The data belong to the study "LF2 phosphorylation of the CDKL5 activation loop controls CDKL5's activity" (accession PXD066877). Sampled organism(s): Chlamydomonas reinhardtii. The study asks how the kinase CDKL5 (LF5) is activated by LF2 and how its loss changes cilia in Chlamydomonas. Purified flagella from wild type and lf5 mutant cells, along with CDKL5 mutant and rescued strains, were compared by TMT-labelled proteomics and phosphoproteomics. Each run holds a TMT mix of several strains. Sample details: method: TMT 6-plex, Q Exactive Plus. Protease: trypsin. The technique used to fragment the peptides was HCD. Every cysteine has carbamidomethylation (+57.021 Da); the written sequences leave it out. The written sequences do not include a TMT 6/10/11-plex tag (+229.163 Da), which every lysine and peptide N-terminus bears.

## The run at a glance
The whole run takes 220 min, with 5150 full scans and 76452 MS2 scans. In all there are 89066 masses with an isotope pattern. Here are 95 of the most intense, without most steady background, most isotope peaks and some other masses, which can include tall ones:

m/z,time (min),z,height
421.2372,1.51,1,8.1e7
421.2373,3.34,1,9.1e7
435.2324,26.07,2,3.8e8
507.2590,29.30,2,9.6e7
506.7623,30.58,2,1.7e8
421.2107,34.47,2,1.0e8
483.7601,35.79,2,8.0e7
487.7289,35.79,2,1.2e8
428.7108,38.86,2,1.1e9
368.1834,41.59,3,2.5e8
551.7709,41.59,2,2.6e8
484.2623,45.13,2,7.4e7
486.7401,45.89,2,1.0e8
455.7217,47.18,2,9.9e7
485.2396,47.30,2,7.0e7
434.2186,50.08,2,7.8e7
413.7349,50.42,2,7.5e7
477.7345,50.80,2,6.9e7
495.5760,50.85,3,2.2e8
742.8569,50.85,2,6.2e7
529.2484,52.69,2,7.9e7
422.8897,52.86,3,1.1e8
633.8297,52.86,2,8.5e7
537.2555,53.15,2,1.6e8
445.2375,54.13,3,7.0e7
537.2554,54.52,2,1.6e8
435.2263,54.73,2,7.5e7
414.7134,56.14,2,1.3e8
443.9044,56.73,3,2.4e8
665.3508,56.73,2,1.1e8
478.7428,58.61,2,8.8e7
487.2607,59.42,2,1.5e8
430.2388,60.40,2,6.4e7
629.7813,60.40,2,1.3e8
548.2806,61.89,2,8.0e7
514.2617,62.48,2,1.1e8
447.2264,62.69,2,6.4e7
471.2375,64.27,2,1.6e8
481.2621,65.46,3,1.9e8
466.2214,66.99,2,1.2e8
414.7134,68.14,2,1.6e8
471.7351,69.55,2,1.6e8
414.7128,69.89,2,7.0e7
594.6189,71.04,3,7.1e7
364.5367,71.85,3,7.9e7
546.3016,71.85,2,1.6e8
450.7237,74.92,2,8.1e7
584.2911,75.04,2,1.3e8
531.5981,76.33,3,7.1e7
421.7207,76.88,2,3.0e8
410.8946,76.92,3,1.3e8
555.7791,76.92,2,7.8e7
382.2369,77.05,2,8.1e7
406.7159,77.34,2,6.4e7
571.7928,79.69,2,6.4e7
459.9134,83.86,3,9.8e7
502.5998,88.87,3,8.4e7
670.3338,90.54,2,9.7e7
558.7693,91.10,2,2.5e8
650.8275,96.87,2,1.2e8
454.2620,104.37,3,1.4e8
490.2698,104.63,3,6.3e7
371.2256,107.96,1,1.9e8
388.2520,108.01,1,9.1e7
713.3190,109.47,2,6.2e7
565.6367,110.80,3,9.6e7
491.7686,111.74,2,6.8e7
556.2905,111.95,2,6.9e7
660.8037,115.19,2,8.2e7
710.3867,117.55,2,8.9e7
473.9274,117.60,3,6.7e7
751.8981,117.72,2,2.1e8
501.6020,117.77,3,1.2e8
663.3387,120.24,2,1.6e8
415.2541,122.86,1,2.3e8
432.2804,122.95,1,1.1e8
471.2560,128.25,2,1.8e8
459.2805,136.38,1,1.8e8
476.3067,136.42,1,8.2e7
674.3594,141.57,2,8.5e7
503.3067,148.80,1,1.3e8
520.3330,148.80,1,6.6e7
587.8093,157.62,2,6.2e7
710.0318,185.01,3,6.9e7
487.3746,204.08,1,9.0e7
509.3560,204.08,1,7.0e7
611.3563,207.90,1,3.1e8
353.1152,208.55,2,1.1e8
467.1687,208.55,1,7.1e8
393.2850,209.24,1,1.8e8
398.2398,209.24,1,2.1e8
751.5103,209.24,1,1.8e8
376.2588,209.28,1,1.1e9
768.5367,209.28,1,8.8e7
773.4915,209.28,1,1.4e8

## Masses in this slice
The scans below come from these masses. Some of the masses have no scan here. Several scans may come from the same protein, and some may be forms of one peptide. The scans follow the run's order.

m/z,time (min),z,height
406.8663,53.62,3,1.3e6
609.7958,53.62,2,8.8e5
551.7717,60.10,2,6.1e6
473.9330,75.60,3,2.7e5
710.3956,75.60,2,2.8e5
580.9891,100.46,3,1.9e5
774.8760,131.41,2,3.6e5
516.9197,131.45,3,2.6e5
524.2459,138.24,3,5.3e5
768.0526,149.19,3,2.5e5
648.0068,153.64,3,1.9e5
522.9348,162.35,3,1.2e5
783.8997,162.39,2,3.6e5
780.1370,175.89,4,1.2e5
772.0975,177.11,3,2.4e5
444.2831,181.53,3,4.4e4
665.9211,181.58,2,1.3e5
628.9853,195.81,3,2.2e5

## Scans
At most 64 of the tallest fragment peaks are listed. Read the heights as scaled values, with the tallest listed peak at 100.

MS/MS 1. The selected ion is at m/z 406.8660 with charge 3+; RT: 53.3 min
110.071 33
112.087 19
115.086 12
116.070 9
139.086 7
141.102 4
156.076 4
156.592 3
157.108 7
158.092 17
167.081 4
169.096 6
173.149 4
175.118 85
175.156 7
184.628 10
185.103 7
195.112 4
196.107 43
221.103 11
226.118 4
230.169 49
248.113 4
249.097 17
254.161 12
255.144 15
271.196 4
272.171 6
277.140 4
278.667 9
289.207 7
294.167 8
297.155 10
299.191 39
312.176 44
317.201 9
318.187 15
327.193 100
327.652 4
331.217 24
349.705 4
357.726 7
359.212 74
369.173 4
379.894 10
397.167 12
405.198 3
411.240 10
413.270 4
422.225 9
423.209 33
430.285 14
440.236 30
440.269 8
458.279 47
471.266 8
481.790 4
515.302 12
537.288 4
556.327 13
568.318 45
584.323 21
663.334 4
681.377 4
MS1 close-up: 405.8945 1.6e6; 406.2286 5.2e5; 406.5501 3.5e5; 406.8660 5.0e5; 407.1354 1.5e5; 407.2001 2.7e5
Peak assignments: y(1) (175.118), y(2) (312.176), y(2)^2 (156.592), y(3) (440.236), y(4) (537.288), b(1) (359.212), b(2) (458.279), b(3) (515.302), y(1)-H2O (157.108), y(1)-NH3 (158.092), y(2)-H2O (294.167), y(3)-H2O (422.225), y(3)-NH3 (423.209), y(6)-H3PO4 (663.334), b(2)-H2O (440.269), b(4)-H3PO4 (584.323), b(5)-H3PO4 (681.377), a(1) (331.217), a(2) (430.285), int(PQ) (226.118), imm(H) (110.071), imm(R-NH3) (112.087), whole tag (230.169)
Ranked matches: {"EVGS(+79.97)PQHR": 0.99}
Source protein: Bardet-Biedl syndrome 9 (CHLRE_04g219700v5, A0A2K3DU50)

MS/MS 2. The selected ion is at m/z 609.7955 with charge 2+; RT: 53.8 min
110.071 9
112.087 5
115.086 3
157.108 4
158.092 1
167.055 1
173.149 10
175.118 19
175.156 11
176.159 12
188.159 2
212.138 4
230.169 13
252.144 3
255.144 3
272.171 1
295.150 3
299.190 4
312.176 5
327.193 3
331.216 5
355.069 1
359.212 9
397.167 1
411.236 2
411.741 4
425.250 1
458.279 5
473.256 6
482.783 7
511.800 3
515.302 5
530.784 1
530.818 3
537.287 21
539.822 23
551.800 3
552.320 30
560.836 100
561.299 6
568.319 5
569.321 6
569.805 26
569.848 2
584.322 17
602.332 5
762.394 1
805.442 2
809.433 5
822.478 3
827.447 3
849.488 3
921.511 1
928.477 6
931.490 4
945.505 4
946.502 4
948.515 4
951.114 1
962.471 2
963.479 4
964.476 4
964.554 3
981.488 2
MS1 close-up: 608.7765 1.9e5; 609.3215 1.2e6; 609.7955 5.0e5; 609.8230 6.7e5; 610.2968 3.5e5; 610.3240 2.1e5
The same neutral mass as scan 1, at another charge and at about the same time. Recurring here: scan 1's b(1), b(2), b(3), y(1), y(2) and y(4).
Peak assignments: y(1) (175.118), y(2) (312.176), y(4) (537.287), b(1) (359.212), b(2) (458.279), b(3) (515.302), y(1)-H2O (157.108), y(1)-NH3 (158.092), y(2)-NH3 (295.150), y(7)-H3PO4 (762.394), b(4)-H3PO4 (584.322), b(6)-H3PO4 (809.433), a(1) (331.216), imm(H) (110.071), imm(R-NH3) (112.087), whole tag (230.169)
Ranked matches: {"EVGS(+79.97)PQHR": 0.99}
Source protein: Bardet-Biedl syndrome 9 (CHLRE_04g219700v5, A0A2K3DU50)

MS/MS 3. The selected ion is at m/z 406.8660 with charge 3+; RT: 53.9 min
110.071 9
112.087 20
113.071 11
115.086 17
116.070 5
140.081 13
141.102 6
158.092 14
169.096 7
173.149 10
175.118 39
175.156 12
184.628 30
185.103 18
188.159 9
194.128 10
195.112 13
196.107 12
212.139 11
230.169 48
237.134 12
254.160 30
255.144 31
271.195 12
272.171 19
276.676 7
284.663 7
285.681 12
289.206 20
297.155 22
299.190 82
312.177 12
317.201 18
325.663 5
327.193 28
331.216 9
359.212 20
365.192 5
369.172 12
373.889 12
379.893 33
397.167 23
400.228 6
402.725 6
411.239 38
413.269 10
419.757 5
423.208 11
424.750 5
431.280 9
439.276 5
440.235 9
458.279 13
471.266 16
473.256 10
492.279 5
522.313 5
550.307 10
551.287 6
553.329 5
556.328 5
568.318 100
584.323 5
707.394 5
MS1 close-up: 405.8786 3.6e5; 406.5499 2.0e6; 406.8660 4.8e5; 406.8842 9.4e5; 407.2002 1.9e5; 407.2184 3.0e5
Same precursor as scan 1. Shared peaks include scan 1's b(1), b(2), y(1), y(2) and y(3).
Peak assignments: y(1) (175.118), y(2) (312.177), y(3) (440.235), b(1) (359.212), b(2) (458.279), y(1)-NH3 (158.092), y(3)-NH3 (423.208), b(4)-H3PO4 (584.323), a(1) (331.216), imm(H) (110.071), imm(R-NH3) (112.087), whole tag (230.169)
Ranked matches: {"EVGS(+79.97)PQHR": 0.90}
Source protein: Bardet-Biedl syndrome 9 (CHLRE_04g219700v5, A0A2K3DU50)

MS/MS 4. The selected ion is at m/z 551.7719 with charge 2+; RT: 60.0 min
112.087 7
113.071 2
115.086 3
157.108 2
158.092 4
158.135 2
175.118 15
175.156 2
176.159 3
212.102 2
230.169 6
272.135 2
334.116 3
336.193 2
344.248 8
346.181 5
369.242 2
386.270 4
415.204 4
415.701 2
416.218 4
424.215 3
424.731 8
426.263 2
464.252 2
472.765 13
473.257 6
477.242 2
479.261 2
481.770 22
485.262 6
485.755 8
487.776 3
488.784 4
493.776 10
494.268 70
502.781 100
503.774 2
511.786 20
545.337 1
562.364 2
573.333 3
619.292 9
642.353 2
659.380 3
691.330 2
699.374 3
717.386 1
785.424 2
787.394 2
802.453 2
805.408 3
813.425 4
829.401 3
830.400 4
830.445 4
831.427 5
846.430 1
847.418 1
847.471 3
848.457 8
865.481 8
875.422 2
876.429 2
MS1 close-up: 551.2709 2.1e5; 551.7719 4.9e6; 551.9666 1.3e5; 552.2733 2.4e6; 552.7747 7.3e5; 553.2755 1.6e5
Peak assignments: y(1) (175.118), y(3) (346.181), b(1) (386.270), y(1)-H2O (157.108), y(1)-NH3 (158.092), y(2)-NH3 (272.135), y(4)-H3PO4 (415.204), y(6)-H3PO4 (619.292), b(2)-NH3 (426.263), b(3)-NH3 (573.333), b(4)-H3PO4 (659.380), b(6)-H3PO4 (830.445), a(3) (562.364), precursor-H3PO4^2 (502.781), imm(R-NH3) (112.087), whole tag (230.169)
Ranked matches: {"RGFS(+79.97)GNR": 0.60, "something unlisted": 0.40}
Source protein: Uncharacterized protein (CHLRE_16g688050v5, A0A2K3CUK8), if the peptide is right

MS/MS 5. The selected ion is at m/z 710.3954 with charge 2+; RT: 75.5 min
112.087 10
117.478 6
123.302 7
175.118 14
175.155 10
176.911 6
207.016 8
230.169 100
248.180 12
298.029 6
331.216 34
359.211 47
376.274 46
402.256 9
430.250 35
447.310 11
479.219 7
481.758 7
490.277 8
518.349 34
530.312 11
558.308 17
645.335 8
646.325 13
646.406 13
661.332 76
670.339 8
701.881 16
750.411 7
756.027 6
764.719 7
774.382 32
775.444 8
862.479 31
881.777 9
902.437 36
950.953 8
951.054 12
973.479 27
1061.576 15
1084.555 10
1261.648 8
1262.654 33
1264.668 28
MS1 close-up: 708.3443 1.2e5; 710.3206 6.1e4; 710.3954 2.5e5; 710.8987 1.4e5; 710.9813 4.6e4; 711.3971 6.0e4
Peak assignments: y(1) (376.274), y(2) (447.310), y(3) (518.349), y(4) (646.406), y(5) (775.444), y(6) (862.479), y(8) (1061.576), b(1) (359.211), b(2) (430.250), b(3) (558.308), b(4) (645.335), b(5) (774.382), b(6) (902.437), b(7) (973.479), a(1) (331.216), a(2) (402.256), a(3) (530.312), precursor-NH3^2 (701.881), whole tag (230.169)
Ranked matches: {"EAQSEQAAK": 0.99}
Source protein: Flagellar radial spoke protein 2 (RSP2, Q6UBQ3)

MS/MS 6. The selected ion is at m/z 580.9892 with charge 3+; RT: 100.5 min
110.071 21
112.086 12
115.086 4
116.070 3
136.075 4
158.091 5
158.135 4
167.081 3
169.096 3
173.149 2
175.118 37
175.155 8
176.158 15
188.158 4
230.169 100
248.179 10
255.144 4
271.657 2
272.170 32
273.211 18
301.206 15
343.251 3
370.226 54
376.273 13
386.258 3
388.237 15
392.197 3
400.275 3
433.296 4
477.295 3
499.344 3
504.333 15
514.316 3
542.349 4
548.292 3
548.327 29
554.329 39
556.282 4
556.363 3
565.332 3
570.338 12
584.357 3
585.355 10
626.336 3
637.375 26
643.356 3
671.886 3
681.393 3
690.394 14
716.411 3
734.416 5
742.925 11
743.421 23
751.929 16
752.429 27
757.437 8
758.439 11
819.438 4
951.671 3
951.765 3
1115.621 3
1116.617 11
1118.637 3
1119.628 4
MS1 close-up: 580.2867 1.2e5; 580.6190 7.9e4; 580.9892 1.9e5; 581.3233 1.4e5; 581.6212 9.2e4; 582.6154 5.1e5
Peak assignments: y(1) (376.273), y(2) (433.296), y(3) (504.333), y(5) (690.394), y(6) (819.438), y(8)^2 (637.375), b(1) (301.206), y(9)-H3PO4^2 (671.886), b(2)-H3PO4 (370.226), b(5)-H3PO4^2 (477.295), a(1) (273.211), precursor-H3PO4^3 (548.327), int(PKE) (584.357), whole tag (230.169)
Ranked matches: {"AS(+79.97)PKEGEAGK": 0.95}
Source protein: Uncharacterized protein (CHLRE_16g688050v5, A0A2K3CUK8)

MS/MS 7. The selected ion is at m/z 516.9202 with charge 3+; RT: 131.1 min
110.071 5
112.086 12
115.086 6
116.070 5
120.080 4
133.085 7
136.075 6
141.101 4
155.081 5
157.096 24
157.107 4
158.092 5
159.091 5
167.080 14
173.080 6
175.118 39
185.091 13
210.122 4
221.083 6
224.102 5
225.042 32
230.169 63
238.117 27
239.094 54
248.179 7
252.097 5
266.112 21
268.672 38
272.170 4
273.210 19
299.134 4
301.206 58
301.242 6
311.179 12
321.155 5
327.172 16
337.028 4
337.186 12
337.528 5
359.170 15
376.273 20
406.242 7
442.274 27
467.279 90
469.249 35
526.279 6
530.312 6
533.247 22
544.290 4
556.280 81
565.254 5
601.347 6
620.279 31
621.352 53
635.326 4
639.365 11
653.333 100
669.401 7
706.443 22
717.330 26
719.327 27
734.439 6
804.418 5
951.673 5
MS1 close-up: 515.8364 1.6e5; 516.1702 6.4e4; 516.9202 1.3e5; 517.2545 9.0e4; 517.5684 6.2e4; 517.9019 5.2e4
Peak assignments: y(1) (175.118), y(5) (533.247), y(6) (620.279), y(7) (717.330), y(7)^2 (359.170), b(1) (301.206), b(3) (565.254), b(5) (719.327), y(1)-H2O (157.107), y(1)-NH3 (158.092), y(5)-CH4SO (469.249), y(6)-CH4SO (556.280), y(7)-CH4SO (653.333), y(7)-CH4SO^2 (327.172), b(3)-H3PO4 (467.279), b(5)-H3PO4 (621.352), b(6)-H3PO4 (734.439), a(1) (273.210), int(PSGG) (299.134), imm(R-NH3) (112.086), whole tag (230.169)
Ranked matches: {"APS(+79.97)PGLPSGGPM(+15.99)R": 0.99}
Source protein: non-specific serine/threonine protein kinase (CHLRE_01g040200v5, A0A2K3E7B5)

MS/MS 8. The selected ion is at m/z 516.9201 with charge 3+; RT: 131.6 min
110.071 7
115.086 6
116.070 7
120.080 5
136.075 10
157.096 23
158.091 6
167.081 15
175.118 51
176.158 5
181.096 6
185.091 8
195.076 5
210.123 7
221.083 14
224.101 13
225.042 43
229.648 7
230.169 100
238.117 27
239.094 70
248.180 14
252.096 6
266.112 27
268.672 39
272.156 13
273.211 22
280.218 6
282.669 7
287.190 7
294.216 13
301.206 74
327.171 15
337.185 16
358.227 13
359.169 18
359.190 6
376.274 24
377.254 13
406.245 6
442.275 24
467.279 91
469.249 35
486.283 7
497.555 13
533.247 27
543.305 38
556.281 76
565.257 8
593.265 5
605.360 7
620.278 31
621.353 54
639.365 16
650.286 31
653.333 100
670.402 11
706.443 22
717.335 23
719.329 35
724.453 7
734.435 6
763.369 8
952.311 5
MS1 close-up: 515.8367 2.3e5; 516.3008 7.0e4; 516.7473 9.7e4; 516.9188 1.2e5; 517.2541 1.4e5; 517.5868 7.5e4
Same precursor as scan 7. Shared peaks include scan 7's b(1), b(3), b(5), y(1), y(5), y(6), y(7) and y(7)^2.
Peak assignments: y(1) (175.118), y(5) (533.247), y(6) (620.278), y(7) (717.335), y(7)^2 (359.169), b(1) (301.206), b(3) (565.257), b(5) (719.329), y(1)-NH3 (158.091), y(5)-CH4SO (469.249), y(6)-CH4SO (556.281), y(7)-CH4SO (653.333), y(7)-CH4SO^2 (327.171), b(3)-H3PO4 (467.279), b(5)-H3PO4 (621.353), b(6)-H3PO4 (734.435), a(1) (273.211), whole tag (230.169)
Ranked matches: {"APS(+79.97)PGLPSGGPM(+15.99)R": 0.99}
Source protein: non-specific serine/threonine protein kinase (CHLRE_01g040200v5, A0A2K3E7B5)

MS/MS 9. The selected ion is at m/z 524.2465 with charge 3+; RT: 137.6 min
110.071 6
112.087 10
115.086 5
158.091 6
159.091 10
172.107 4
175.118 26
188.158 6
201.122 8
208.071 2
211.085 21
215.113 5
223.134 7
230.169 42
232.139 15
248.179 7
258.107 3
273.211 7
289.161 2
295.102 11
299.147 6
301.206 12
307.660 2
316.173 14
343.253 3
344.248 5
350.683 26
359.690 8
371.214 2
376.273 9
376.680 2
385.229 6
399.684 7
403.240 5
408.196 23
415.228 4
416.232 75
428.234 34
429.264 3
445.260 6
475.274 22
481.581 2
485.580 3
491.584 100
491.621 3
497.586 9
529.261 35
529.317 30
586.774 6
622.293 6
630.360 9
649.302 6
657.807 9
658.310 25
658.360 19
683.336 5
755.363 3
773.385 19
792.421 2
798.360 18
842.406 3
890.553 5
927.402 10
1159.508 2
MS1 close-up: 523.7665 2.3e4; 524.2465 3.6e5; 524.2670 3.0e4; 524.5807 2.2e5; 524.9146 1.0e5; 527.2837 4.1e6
Peak assignments: y(1) (175.118), y(2) (232.139), y(4) (445.260), y(4)^2 (223.134), y(5)^2 (316.173), b(1) (301.206), b(2) (416.232), b(3) (529.317), b(4) (658.360), b(5) (773.385), y(1)-NH3 (158.091), y(2)-NH3 (215.113), y(3)-NH3 (371.214), y(4)-NH3 (428.234), y(5)-NH3^2 (307.660), y(6)-H3PO4^2 (350.683), y(7)-H3PO4^2 (408.196), y(9)-H3PO4^2 (529.261), y(10)-H3PO4^2 (586.774), b(6)-H3PO4 (842.406), a(1) (273.211), a(4) (630.360), precursor-H3PO4^3 (491.584), imm(R-NH3) (112.087), imm(W) (159.091), whole tag (230.169)
Ranked matches: {"ADLEDS(+79.97)WGRGR": 0.99}
Source protein: Uncharacterized protein (CHLRE_16g688050v5, A0A2K3CUK8)

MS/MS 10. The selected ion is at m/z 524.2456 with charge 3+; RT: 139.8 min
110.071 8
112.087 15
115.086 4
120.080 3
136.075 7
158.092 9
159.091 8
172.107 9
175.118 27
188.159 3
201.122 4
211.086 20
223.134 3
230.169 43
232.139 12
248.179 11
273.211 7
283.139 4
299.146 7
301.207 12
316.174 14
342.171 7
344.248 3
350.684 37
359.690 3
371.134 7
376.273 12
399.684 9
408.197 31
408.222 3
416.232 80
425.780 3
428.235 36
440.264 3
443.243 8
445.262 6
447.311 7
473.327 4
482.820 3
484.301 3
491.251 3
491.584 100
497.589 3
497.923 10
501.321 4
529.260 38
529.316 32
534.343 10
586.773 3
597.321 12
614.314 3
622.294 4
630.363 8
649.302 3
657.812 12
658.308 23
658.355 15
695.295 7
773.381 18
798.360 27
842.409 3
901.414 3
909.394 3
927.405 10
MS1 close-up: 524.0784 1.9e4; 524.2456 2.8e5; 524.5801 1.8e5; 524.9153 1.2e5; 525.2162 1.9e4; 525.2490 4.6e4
The same precursor as scan 9, but 2 min later. The peaks in common include scan 9's b(3), b(4), b(5), y(1), y(2), y(4), y(4)^2 and y(5)^2.
Peak assignments: y(1) (175.118), y(2) (232.139), y(4) (445.262), y(4)^2 (223.134), y(5)^2 (316.174), b(1) (301.207), b(2) (416.232), b(3) (529.316), b(4) (658.355), b(5) (773.381), y(1)-NH3 (158.092), y(4)-NH3 (428.235), y(5)-NH3 (614.314), y(6)-H3PO4^2 (350.684), y(7)-H3PO4^2 (408.197), y(9)-H3PO4^2 (529.260), y(10)-H3PO4^2 (586.773), b(6)-H3PO4 (842.409), a(1) (273.211), a(3) (501.321), a(4) (630.363), precursor-H3PO4^3 (491.584), imm(R-NH3) (112.087), imm(W) (159.091), whole tag (230.169)
Ranked matches: {"ADLEDS(+79.97)WGRGR": 0.99}
Source protein: Uncharacterized protein (CHLRE_16g688050v5, A0A2K3CUK8)

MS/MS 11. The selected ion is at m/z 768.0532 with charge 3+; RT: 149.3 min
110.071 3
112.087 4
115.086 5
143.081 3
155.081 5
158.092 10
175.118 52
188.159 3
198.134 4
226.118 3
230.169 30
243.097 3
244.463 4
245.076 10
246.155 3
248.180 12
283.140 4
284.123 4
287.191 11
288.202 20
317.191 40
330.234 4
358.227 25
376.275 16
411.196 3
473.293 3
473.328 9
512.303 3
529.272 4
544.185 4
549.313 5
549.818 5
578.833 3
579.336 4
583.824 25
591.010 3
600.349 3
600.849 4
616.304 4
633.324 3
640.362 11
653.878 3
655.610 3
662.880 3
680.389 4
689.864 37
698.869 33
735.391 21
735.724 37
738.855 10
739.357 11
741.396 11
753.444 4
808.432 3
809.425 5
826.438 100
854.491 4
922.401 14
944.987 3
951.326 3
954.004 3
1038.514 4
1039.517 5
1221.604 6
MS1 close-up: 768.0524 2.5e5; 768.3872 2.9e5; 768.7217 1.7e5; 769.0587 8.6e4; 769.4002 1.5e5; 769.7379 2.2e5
Peak assignments: y(1) (175.118), y(2) (246.155), y(3) (317.191), y(5) (529.272), y(6) (616.304), y(8) (826.438), y(10) (1038.514), b(1) (287.191), b(2) (358.227), b(4) (512.303), b(5) (640.362), b(6) (753.444), b(7) (854.491), b(9)^2 (549.313), b(12)^2 (738.855), y(1)-NH3 (158.092), y(8)-H2O (808.432), b(10)-H3PO4^2 (583.824), b(12)-H3PO4^2 (689.864), a(2) (330.234), precursor-H3PO4^3 (735.391), int(AA-CO) (115.086), int(AA) (143.081), int(PG) (155.081), int(APG) (226.118), int(PGQ) (283.140), int(PDA) (284.123), imm(R-NH3) (112.087), whole tag (230.169), b(9)^2 isotope (549.818), precursor-H3PO4^3 isotope (735.724), b(12)^2 isotope (739.357), y(10) isotope (1039.517)
Ranked matches: {"GAPGQLTSRS(+79.97)PDPLSPDAAR": 0.95}
Source protein: Uncharacterized protein (CHLRE_06g278253v5, A0A2K3DPA1)

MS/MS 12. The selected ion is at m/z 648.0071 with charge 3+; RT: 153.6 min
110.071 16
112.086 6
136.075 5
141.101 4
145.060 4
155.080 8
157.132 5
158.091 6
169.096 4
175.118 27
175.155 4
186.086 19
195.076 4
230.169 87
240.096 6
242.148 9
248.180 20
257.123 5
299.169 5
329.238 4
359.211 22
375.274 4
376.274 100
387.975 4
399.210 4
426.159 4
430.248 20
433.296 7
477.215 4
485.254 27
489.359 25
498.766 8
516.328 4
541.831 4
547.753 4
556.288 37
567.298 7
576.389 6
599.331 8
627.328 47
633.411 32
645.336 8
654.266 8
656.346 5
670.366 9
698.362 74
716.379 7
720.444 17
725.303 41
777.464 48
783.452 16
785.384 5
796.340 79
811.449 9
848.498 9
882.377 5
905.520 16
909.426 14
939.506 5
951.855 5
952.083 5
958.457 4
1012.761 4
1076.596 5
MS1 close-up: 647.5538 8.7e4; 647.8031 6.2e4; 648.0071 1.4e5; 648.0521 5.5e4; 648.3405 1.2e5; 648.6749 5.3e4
Peak assignments: y(1) (376.274), y(2) (489.359), y(3) (576.389), y(4) (633.411), y(5) (720.444), y(6) (777.464), y(7) (848.498), y(8) (905.520), b(1) (359.211), b(4) (654.266), b(5) (725.303), b(6) (796.340), b(7) (909.426), b(3)-H3PO4 (485.254), b(4)-H3PO4 (556.288), b(5)-H3PO4 (627.328), b(6)-H3PO4 (698.362), b(7)-H3PO4 (811.449), b(8)-H3PO4 (939.506), int(GS) (145.060), int(QG-CO) (158.091), int(QG) (186.086), int(LQ) (242.148), int(QGA) (257.123), int(LQG) (299.169), whole tag (230.169)
Ranked matches: {"EGS(+79.97)AAALQGAGSGSIK": 0.99}
Source protein: Uncharacterized protein (CHLRE_06g278253v5, A0A2K3DPA1)

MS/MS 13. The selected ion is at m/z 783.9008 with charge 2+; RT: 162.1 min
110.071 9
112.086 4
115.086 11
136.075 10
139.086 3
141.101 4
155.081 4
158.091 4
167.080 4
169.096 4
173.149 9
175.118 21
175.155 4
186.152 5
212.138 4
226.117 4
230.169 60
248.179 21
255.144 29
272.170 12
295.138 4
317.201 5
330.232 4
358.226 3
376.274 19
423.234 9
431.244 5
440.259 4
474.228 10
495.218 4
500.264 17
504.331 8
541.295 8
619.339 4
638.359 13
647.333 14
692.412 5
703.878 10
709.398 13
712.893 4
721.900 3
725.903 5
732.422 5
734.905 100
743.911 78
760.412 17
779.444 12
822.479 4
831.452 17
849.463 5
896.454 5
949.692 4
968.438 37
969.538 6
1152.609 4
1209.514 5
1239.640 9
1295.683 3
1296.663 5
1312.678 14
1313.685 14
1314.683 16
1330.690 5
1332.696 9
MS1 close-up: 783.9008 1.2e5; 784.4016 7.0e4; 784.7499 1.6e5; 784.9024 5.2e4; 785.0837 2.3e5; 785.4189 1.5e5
Peak assignments: y(1) (175.118), y(2) (272.170), y(4) (440.259), y(6) (638.359), y(7) (709.398), y(8) (822.479), y(9) (969.538), b(1) (317.201), b(3) (431.244), y(1)-NH3 (158.091), y(2)-NH3 (255.144), y(4)-NH3 (423.234), y(12)-H3PO4 (1152.609), b(4)-H3PO4 (500.264), b(5)-H3PO4 (647.333), b(6)-H3PO4 (760.412), b(7)-H3PO4 (831.452), precursor-H3PO4^2 (734.905), imm(R-NH3) (112.086), whole tag (230.169)
Ranked matches: {"SGGS(+79.97)FLAPTPAPR": 0.99}
Source protein: Uncharacterized protein (CHLRE_06g278253v5, A0A2K3DPA1)

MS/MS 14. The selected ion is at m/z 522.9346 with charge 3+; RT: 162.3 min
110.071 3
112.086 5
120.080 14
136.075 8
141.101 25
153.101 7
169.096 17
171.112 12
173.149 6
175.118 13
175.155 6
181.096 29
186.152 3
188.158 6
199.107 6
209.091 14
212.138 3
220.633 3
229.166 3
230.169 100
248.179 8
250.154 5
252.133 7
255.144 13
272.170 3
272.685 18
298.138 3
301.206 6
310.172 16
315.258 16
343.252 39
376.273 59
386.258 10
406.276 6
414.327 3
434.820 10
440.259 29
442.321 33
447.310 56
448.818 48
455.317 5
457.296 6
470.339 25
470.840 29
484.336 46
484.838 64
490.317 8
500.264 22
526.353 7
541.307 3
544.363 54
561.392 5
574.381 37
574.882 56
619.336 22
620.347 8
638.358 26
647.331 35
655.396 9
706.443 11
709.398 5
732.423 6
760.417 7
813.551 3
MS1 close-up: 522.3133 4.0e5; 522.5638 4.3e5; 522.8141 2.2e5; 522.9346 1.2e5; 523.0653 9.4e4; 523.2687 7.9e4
The same neutral mass as scan 13, at another charge and at about the same time. Recurring here: that scan's y(1), y(2), y(4), y(6) and y(7).
Peak assignments: y(1) (175.118), y(2) (272.170), y(4) (440.259), y(4)^2 (220.633), y(5) (541.307), y(6) (638.358), y(7) (709.398), y(2)-NH3 (255.144), y(6)-H2O (620.347), b(4)-H3PO4 (500.264), b(5)-H3PO4 (647.331), b(6)-H3PO4 (760.417), imm(R-NH3) (112.086), imm(F) (120.080), whole tag (230.169)
Ranked matches: {"SGGS(+79.97)FLAPTPAPR": 0.95}
Source protein: Uncharacterized protein (CHLRE_06g278253v5, A0A2K3DPA1)

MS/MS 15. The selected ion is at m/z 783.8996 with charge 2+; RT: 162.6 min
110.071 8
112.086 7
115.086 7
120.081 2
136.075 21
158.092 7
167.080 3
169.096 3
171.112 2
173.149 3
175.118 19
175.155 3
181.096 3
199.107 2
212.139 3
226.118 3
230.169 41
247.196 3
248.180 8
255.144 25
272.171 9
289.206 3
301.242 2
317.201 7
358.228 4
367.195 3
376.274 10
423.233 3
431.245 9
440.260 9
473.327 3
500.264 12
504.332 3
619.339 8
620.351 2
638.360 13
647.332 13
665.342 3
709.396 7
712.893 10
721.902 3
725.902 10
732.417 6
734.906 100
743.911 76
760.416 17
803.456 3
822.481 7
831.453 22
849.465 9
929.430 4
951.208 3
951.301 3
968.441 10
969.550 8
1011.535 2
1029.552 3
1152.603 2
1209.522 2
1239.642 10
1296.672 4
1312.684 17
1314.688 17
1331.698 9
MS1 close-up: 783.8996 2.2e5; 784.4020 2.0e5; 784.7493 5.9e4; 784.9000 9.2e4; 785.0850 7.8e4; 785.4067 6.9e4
Same precursor as scan 13. Recurring here: scan 13's b(3), y(1), y(2), y(4), y(6), y(7), y(8) and y(9).
Peak assignments: y(1) (175.118), y(2) (272.171), y(4) (440.260), y(6) (638.360), y(7) (709.396), y(8) (822.481), y(9) (969.550), b(1) (317.201), b(3) (431.245), b(7) (929.430), y(1)-NH3 (158.092), y(2)-NH3 (255.144), y(4)-NH3 (423.233), y(6)-H2O (620.351), y(12)-H3PO4 (1152.603), b(4)-H3PO4 (500.264), b(5)-H3PO4 (647.332), b(6)-H3PO4 (760.416), b(7)-H3PO4 (831.453), b(9)-H3PO4 (1029.552), a(1) (289.206), precursor-H3PO4^2 (734.906), int(AP) (169.096), int(PT-CO) (171.112), int(PT-H2O) (181.096), int(PT) (199.107), int(APTP) (367.195), imm(R-NH3) (112.086), imm(F) (120.081), whole tag (230.169)
Ranked matches: {"SGGS(+79.97)FLAPTPAPR": 0.99}
Source protein: Uncharacterized protein (CHLRE_06g278253v5, A0A2K3DPA1)

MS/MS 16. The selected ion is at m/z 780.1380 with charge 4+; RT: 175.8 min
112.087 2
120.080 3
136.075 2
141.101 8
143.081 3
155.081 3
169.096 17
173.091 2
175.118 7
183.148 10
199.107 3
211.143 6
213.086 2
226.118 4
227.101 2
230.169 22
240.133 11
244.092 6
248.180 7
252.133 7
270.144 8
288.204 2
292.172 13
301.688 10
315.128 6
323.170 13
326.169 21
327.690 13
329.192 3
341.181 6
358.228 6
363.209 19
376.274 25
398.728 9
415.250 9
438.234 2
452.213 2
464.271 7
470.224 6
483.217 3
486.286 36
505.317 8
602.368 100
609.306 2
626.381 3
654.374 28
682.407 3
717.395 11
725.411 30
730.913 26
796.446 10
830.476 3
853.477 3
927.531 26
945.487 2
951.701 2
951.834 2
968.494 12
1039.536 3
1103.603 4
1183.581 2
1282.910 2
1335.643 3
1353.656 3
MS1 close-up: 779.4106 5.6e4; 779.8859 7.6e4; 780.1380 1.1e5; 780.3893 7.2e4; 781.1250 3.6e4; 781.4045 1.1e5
Peak assignments: y(1) (376.274), y(2) (505.317), y(3) (602.368), y(3)^2 (301.688), y(4) (717.395), y(5) (830.476), y(6) (927.531), y(6)^2 (464.271), b(3) (415.250), b(4) (486.286), b(6) (654.374), b(7) (725.411), b(8) (796.446), b(9) (853.477), b(10) (968.494), b(11) (1039.536), b(13) (1183.581), b(15)-H3PO4 (1353.656), a(6) (626.381), int(AP-CO) (141.101), int(AA) (143.081), int(AT-H2O) (155.081), int(AP) (169.096), int(AT) (173.091), int(PL-CO) (183.148), int(TP) (199.107), int(PL) (211.143), int(DP) (213.086), int(EP) (227.101), int(AAP) (240.133), int(AGD) (244.092), int(PAT-H2O) (252.133), int(PAT) (270.144), int(AAGD) (315.128), int(PLD) (326.169), int(ATPA) (341.181), int(PATPA) (438.234), int(PAATE) (470.224), int(PAAAGD) (483.217), whole tag (230.169)
Ranked matches: {"GGAAPAAAGDASGST(+79.97)PATPAATEPLDPEK isolated at M+1": 0.35, "GGAAPAAAGDASGSTPAT(+79.97)PAATEPLDPEK isolated at M+1": 0.35, "GGAAPAAAGDASGS(+79.97)TPATPAATEPLDPEK isolated at M+1": 0.15, "GGAAPAAAGDASGSTPATPAAT(+79.97)EPLDPEK isolated at M+1": 0.10}
Source protein: valine--tRNA ligase (CHLRE_12g537100v5, A0A2K3D577)

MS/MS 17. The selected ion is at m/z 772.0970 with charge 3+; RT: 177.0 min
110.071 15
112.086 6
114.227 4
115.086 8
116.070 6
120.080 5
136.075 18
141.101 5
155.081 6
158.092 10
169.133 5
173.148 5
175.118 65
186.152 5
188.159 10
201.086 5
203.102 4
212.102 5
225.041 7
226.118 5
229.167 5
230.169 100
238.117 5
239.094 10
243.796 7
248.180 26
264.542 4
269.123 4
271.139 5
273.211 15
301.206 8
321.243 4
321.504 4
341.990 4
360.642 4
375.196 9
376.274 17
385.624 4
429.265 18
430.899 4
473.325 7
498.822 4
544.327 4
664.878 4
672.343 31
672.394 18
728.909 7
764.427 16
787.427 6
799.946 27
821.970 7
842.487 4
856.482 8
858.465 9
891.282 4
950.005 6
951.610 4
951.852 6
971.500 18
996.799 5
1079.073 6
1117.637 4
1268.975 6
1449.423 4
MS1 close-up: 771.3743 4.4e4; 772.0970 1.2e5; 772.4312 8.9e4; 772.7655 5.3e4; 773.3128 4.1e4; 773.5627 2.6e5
Peak assignments: y(1) (175.118), y(3) (375.196), y(7) (787.427), y(8) (858.465), y(10)^2 (672.394), y(13)^2 (821.970), b(1) (301.206), b(2) (429.265), b(4) (672.343), b(7) (971.500), b(8)^2 (664.878), b(9)^2 (728.909), b(10)^2 (764.427), b(11)^2 (799.946), y(1)-NH3 (158.092), a(1) (273.211), int(EA) (201.086), int(QAA) (271.139), int(ADK) (544.327), imm(R-NH3) (112.086), whole tag (230.169)
Ranked matches: {"AQQDLADKQAALVEAER": 0.99}
Source protein: Flagellar radial spoke protein 2 (RSP2, Q6UBQ3)

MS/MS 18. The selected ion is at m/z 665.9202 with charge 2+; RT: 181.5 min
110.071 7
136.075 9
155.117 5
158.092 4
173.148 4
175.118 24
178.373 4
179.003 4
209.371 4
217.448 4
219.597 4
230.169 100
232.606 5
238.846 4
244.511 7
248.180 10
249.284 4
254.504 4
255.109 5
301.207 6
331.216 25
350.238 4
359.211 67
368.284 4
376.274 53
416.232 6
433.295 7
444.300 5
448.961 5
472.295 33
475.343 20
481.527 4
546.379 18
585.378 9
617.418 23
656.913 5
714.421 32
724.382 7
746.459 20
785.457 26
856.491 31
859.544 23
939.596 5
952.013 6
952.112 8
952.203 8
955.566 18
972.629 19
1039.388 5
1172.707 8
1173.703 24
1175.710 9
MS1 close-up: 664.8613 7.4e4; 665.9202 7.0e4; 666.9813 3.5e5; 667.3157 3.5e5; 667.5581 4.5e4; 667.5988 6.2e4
Peak assignments: y(1) (376.274), y(2) (475.343), y(3) (546.379), y(4) (617.418), y(5) (746.459), y(6) (859.544), y(7) (972.629), b(1) (359.211), b(2) (472.295), b(3) (585.378), b(4) (714.421), b(5) (785.457), b(6) (856.491), b(7) (955.566), a(1) (331.216), a(2) (444.300), precursor-H2O^2 (656.913), whole tag (230.169)
Ranked matches: {"ELLEAAVK": 0.99}
Source protein: Flagellar radial spoke protein 2 (RSP2, Q6UBQ3)

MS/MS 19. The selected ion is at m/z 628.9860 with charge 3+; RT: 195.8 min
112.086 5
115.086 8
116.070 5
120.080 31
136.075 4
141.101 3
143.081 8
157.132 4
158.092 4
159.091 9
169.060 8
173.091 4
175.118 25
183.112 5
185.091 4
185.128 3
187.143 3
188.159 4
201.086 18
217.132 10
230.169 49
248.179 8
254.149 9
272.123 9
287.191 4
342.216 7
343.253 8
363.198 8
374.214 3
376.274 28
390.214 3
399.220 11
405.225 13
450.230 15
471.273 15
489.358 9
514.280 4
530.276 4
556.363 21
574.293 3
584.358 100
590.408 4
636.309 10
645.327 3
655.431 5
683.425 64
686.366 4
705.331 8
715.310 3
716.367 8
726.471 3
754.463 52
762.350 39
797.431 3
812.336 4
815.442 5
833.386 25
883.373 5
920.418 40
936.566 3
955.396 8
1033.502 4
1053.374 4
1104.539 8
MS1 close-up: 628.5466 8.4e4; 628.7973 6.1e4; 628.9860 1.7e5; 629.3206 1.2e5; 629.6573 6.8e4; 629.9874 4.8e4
Peak assignments: y(1) (175.118), y(3) (363.198), y(4) (450.230), y(5) (636.309), b(1) (287.191), b(3) (471.273), b(4) (584.358), b(5) (683.425), b(6) (754.463), y(1)-NH3 (158.092), y(6)-H3PO4 (705.331), y(7)-H3PO4 (762.350), y(8)-H3PO4 (833.386), y(9)-H3PO4 (920.418), y(10)-H3PO4 (1033.502), y(11)-H3PO4 (1104.539), b(8)-H2O (936.566), a(4) (556.363), a(5) (655.431), a(6) (726.471), int(AL-CO) (157.132), int(PS) (185.091), int(AL) (185.128), imm(R-NH3) (112.086), imm(W) (159.091), whole tag (230.169)
Ranked matches: {"GPSLVALSAGS(+79.97)WSSTR": 0.99}
Source protein: Uncharacterized protein (CHLRE_06g278253v5, A0A2K3DPA1)

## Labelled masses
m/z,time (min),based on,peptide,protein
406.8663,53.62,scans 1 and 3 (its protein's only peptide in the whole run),EVGS(+79.97)PQHR,Bardet-Biedl syndrome 9 (A0A2K3DU50) (rests on one peptide)
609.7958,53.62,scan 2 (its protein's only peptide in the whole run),EVGS(+79.97)PQHR,Bardet-Biedl syndrome 9 (A0A2K3DU50) (rests on one peptide)
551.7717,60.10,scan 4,RGFS(+79.97)GNR (uncertain),"Uncharacterized protein (A0A2K3CUK8), if the peptide is right"
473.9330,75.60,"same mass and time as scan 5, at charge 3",EAQSEQAAK,RSP2
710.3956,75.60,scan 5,EAQSEQAAK,RSP2
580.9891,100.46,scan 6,AS(+79.97)PKEGEAGK,Uncharacterized protein (A0A2K3CUK8)
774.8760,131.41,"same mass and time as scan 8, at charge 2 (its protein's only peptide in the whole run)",APS(+79.97)PGLPSGGPM(+15.99)R,non-specific serine/threonine protein kinase (A0A2K3E7B5) (rests on one peptide)
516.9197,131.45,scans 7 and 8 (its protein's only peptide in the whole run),APS(+79.97)PGLPSGGPM(+15.99)R,non-specific serine/threonine protein kinase (A0A2K3E7B5) (rests on one peptide)
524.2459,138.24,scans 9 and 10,ADLEDS(+79.97)WGRGR,Uncharacterized protein (A0A2K3CUK8)
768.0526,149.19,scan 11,GAPGQLTSRS(+79.97)PDPLSPDAAR,Uncharacterized protein (A0A2K3DPA1)
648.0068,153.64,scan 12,EGS(+79.97)AAALQGAGSGSIK,Uncharacterized protein (A0A2K3DPA1)
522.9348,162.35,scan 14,SGGS(+79.97)FLAPTPAPR,Uncharacterized protein (A0A2K3DPA1)
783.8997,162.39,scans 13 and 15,SGGS(+79.97)FLAPTPAPR,Uncharacterized protein (A0A2K3DPA1)
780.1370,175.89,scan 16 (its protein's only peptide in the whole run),GGAAPAAAGDASGST(+79.97)PATPAATEPLDPEK isolated at M+1 (site uncertain),valine--tRNA ligase (A0A2K3D577) (rests on one peptide)
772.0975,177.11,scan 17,AQQDLADKQAALVEAER,RSP2
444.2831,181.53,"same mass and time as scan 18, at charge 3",ELLEAAVK,RSP2
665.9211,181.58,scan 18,ELLEAAVK,RSP2
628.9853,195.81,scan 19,GPSLVALSAGS(+79.97)WSSTR,Uncharacterized protein (A0A2K3DPA1)

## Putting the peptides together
- Scans 5, 17 and 18: 3 peptides of Flagellar radial spoke protein 2 (RSP2, Q6UBQ3). These scans cover residues 75-83, 105-112 and 599-615 of its 738 residues.
- Scans 6, 9 and 10: 2 peptides of Uncharacterized protein (CHLRE_16g688050v5, A0A2K3CUK8). These scans cover residues 244-254 and 483-492 of its 503 residues. Scan 4 may belong here too.
- Scans 11, 12, 13, 14, 15 and 19: 4 peptides of Uncharacterized protein (CHLRE_06g278253v5, A0A2K3DPA1). These scans cover residues 368-383, 497-516, 971-983 and 1153-1168 of its 1403 residues.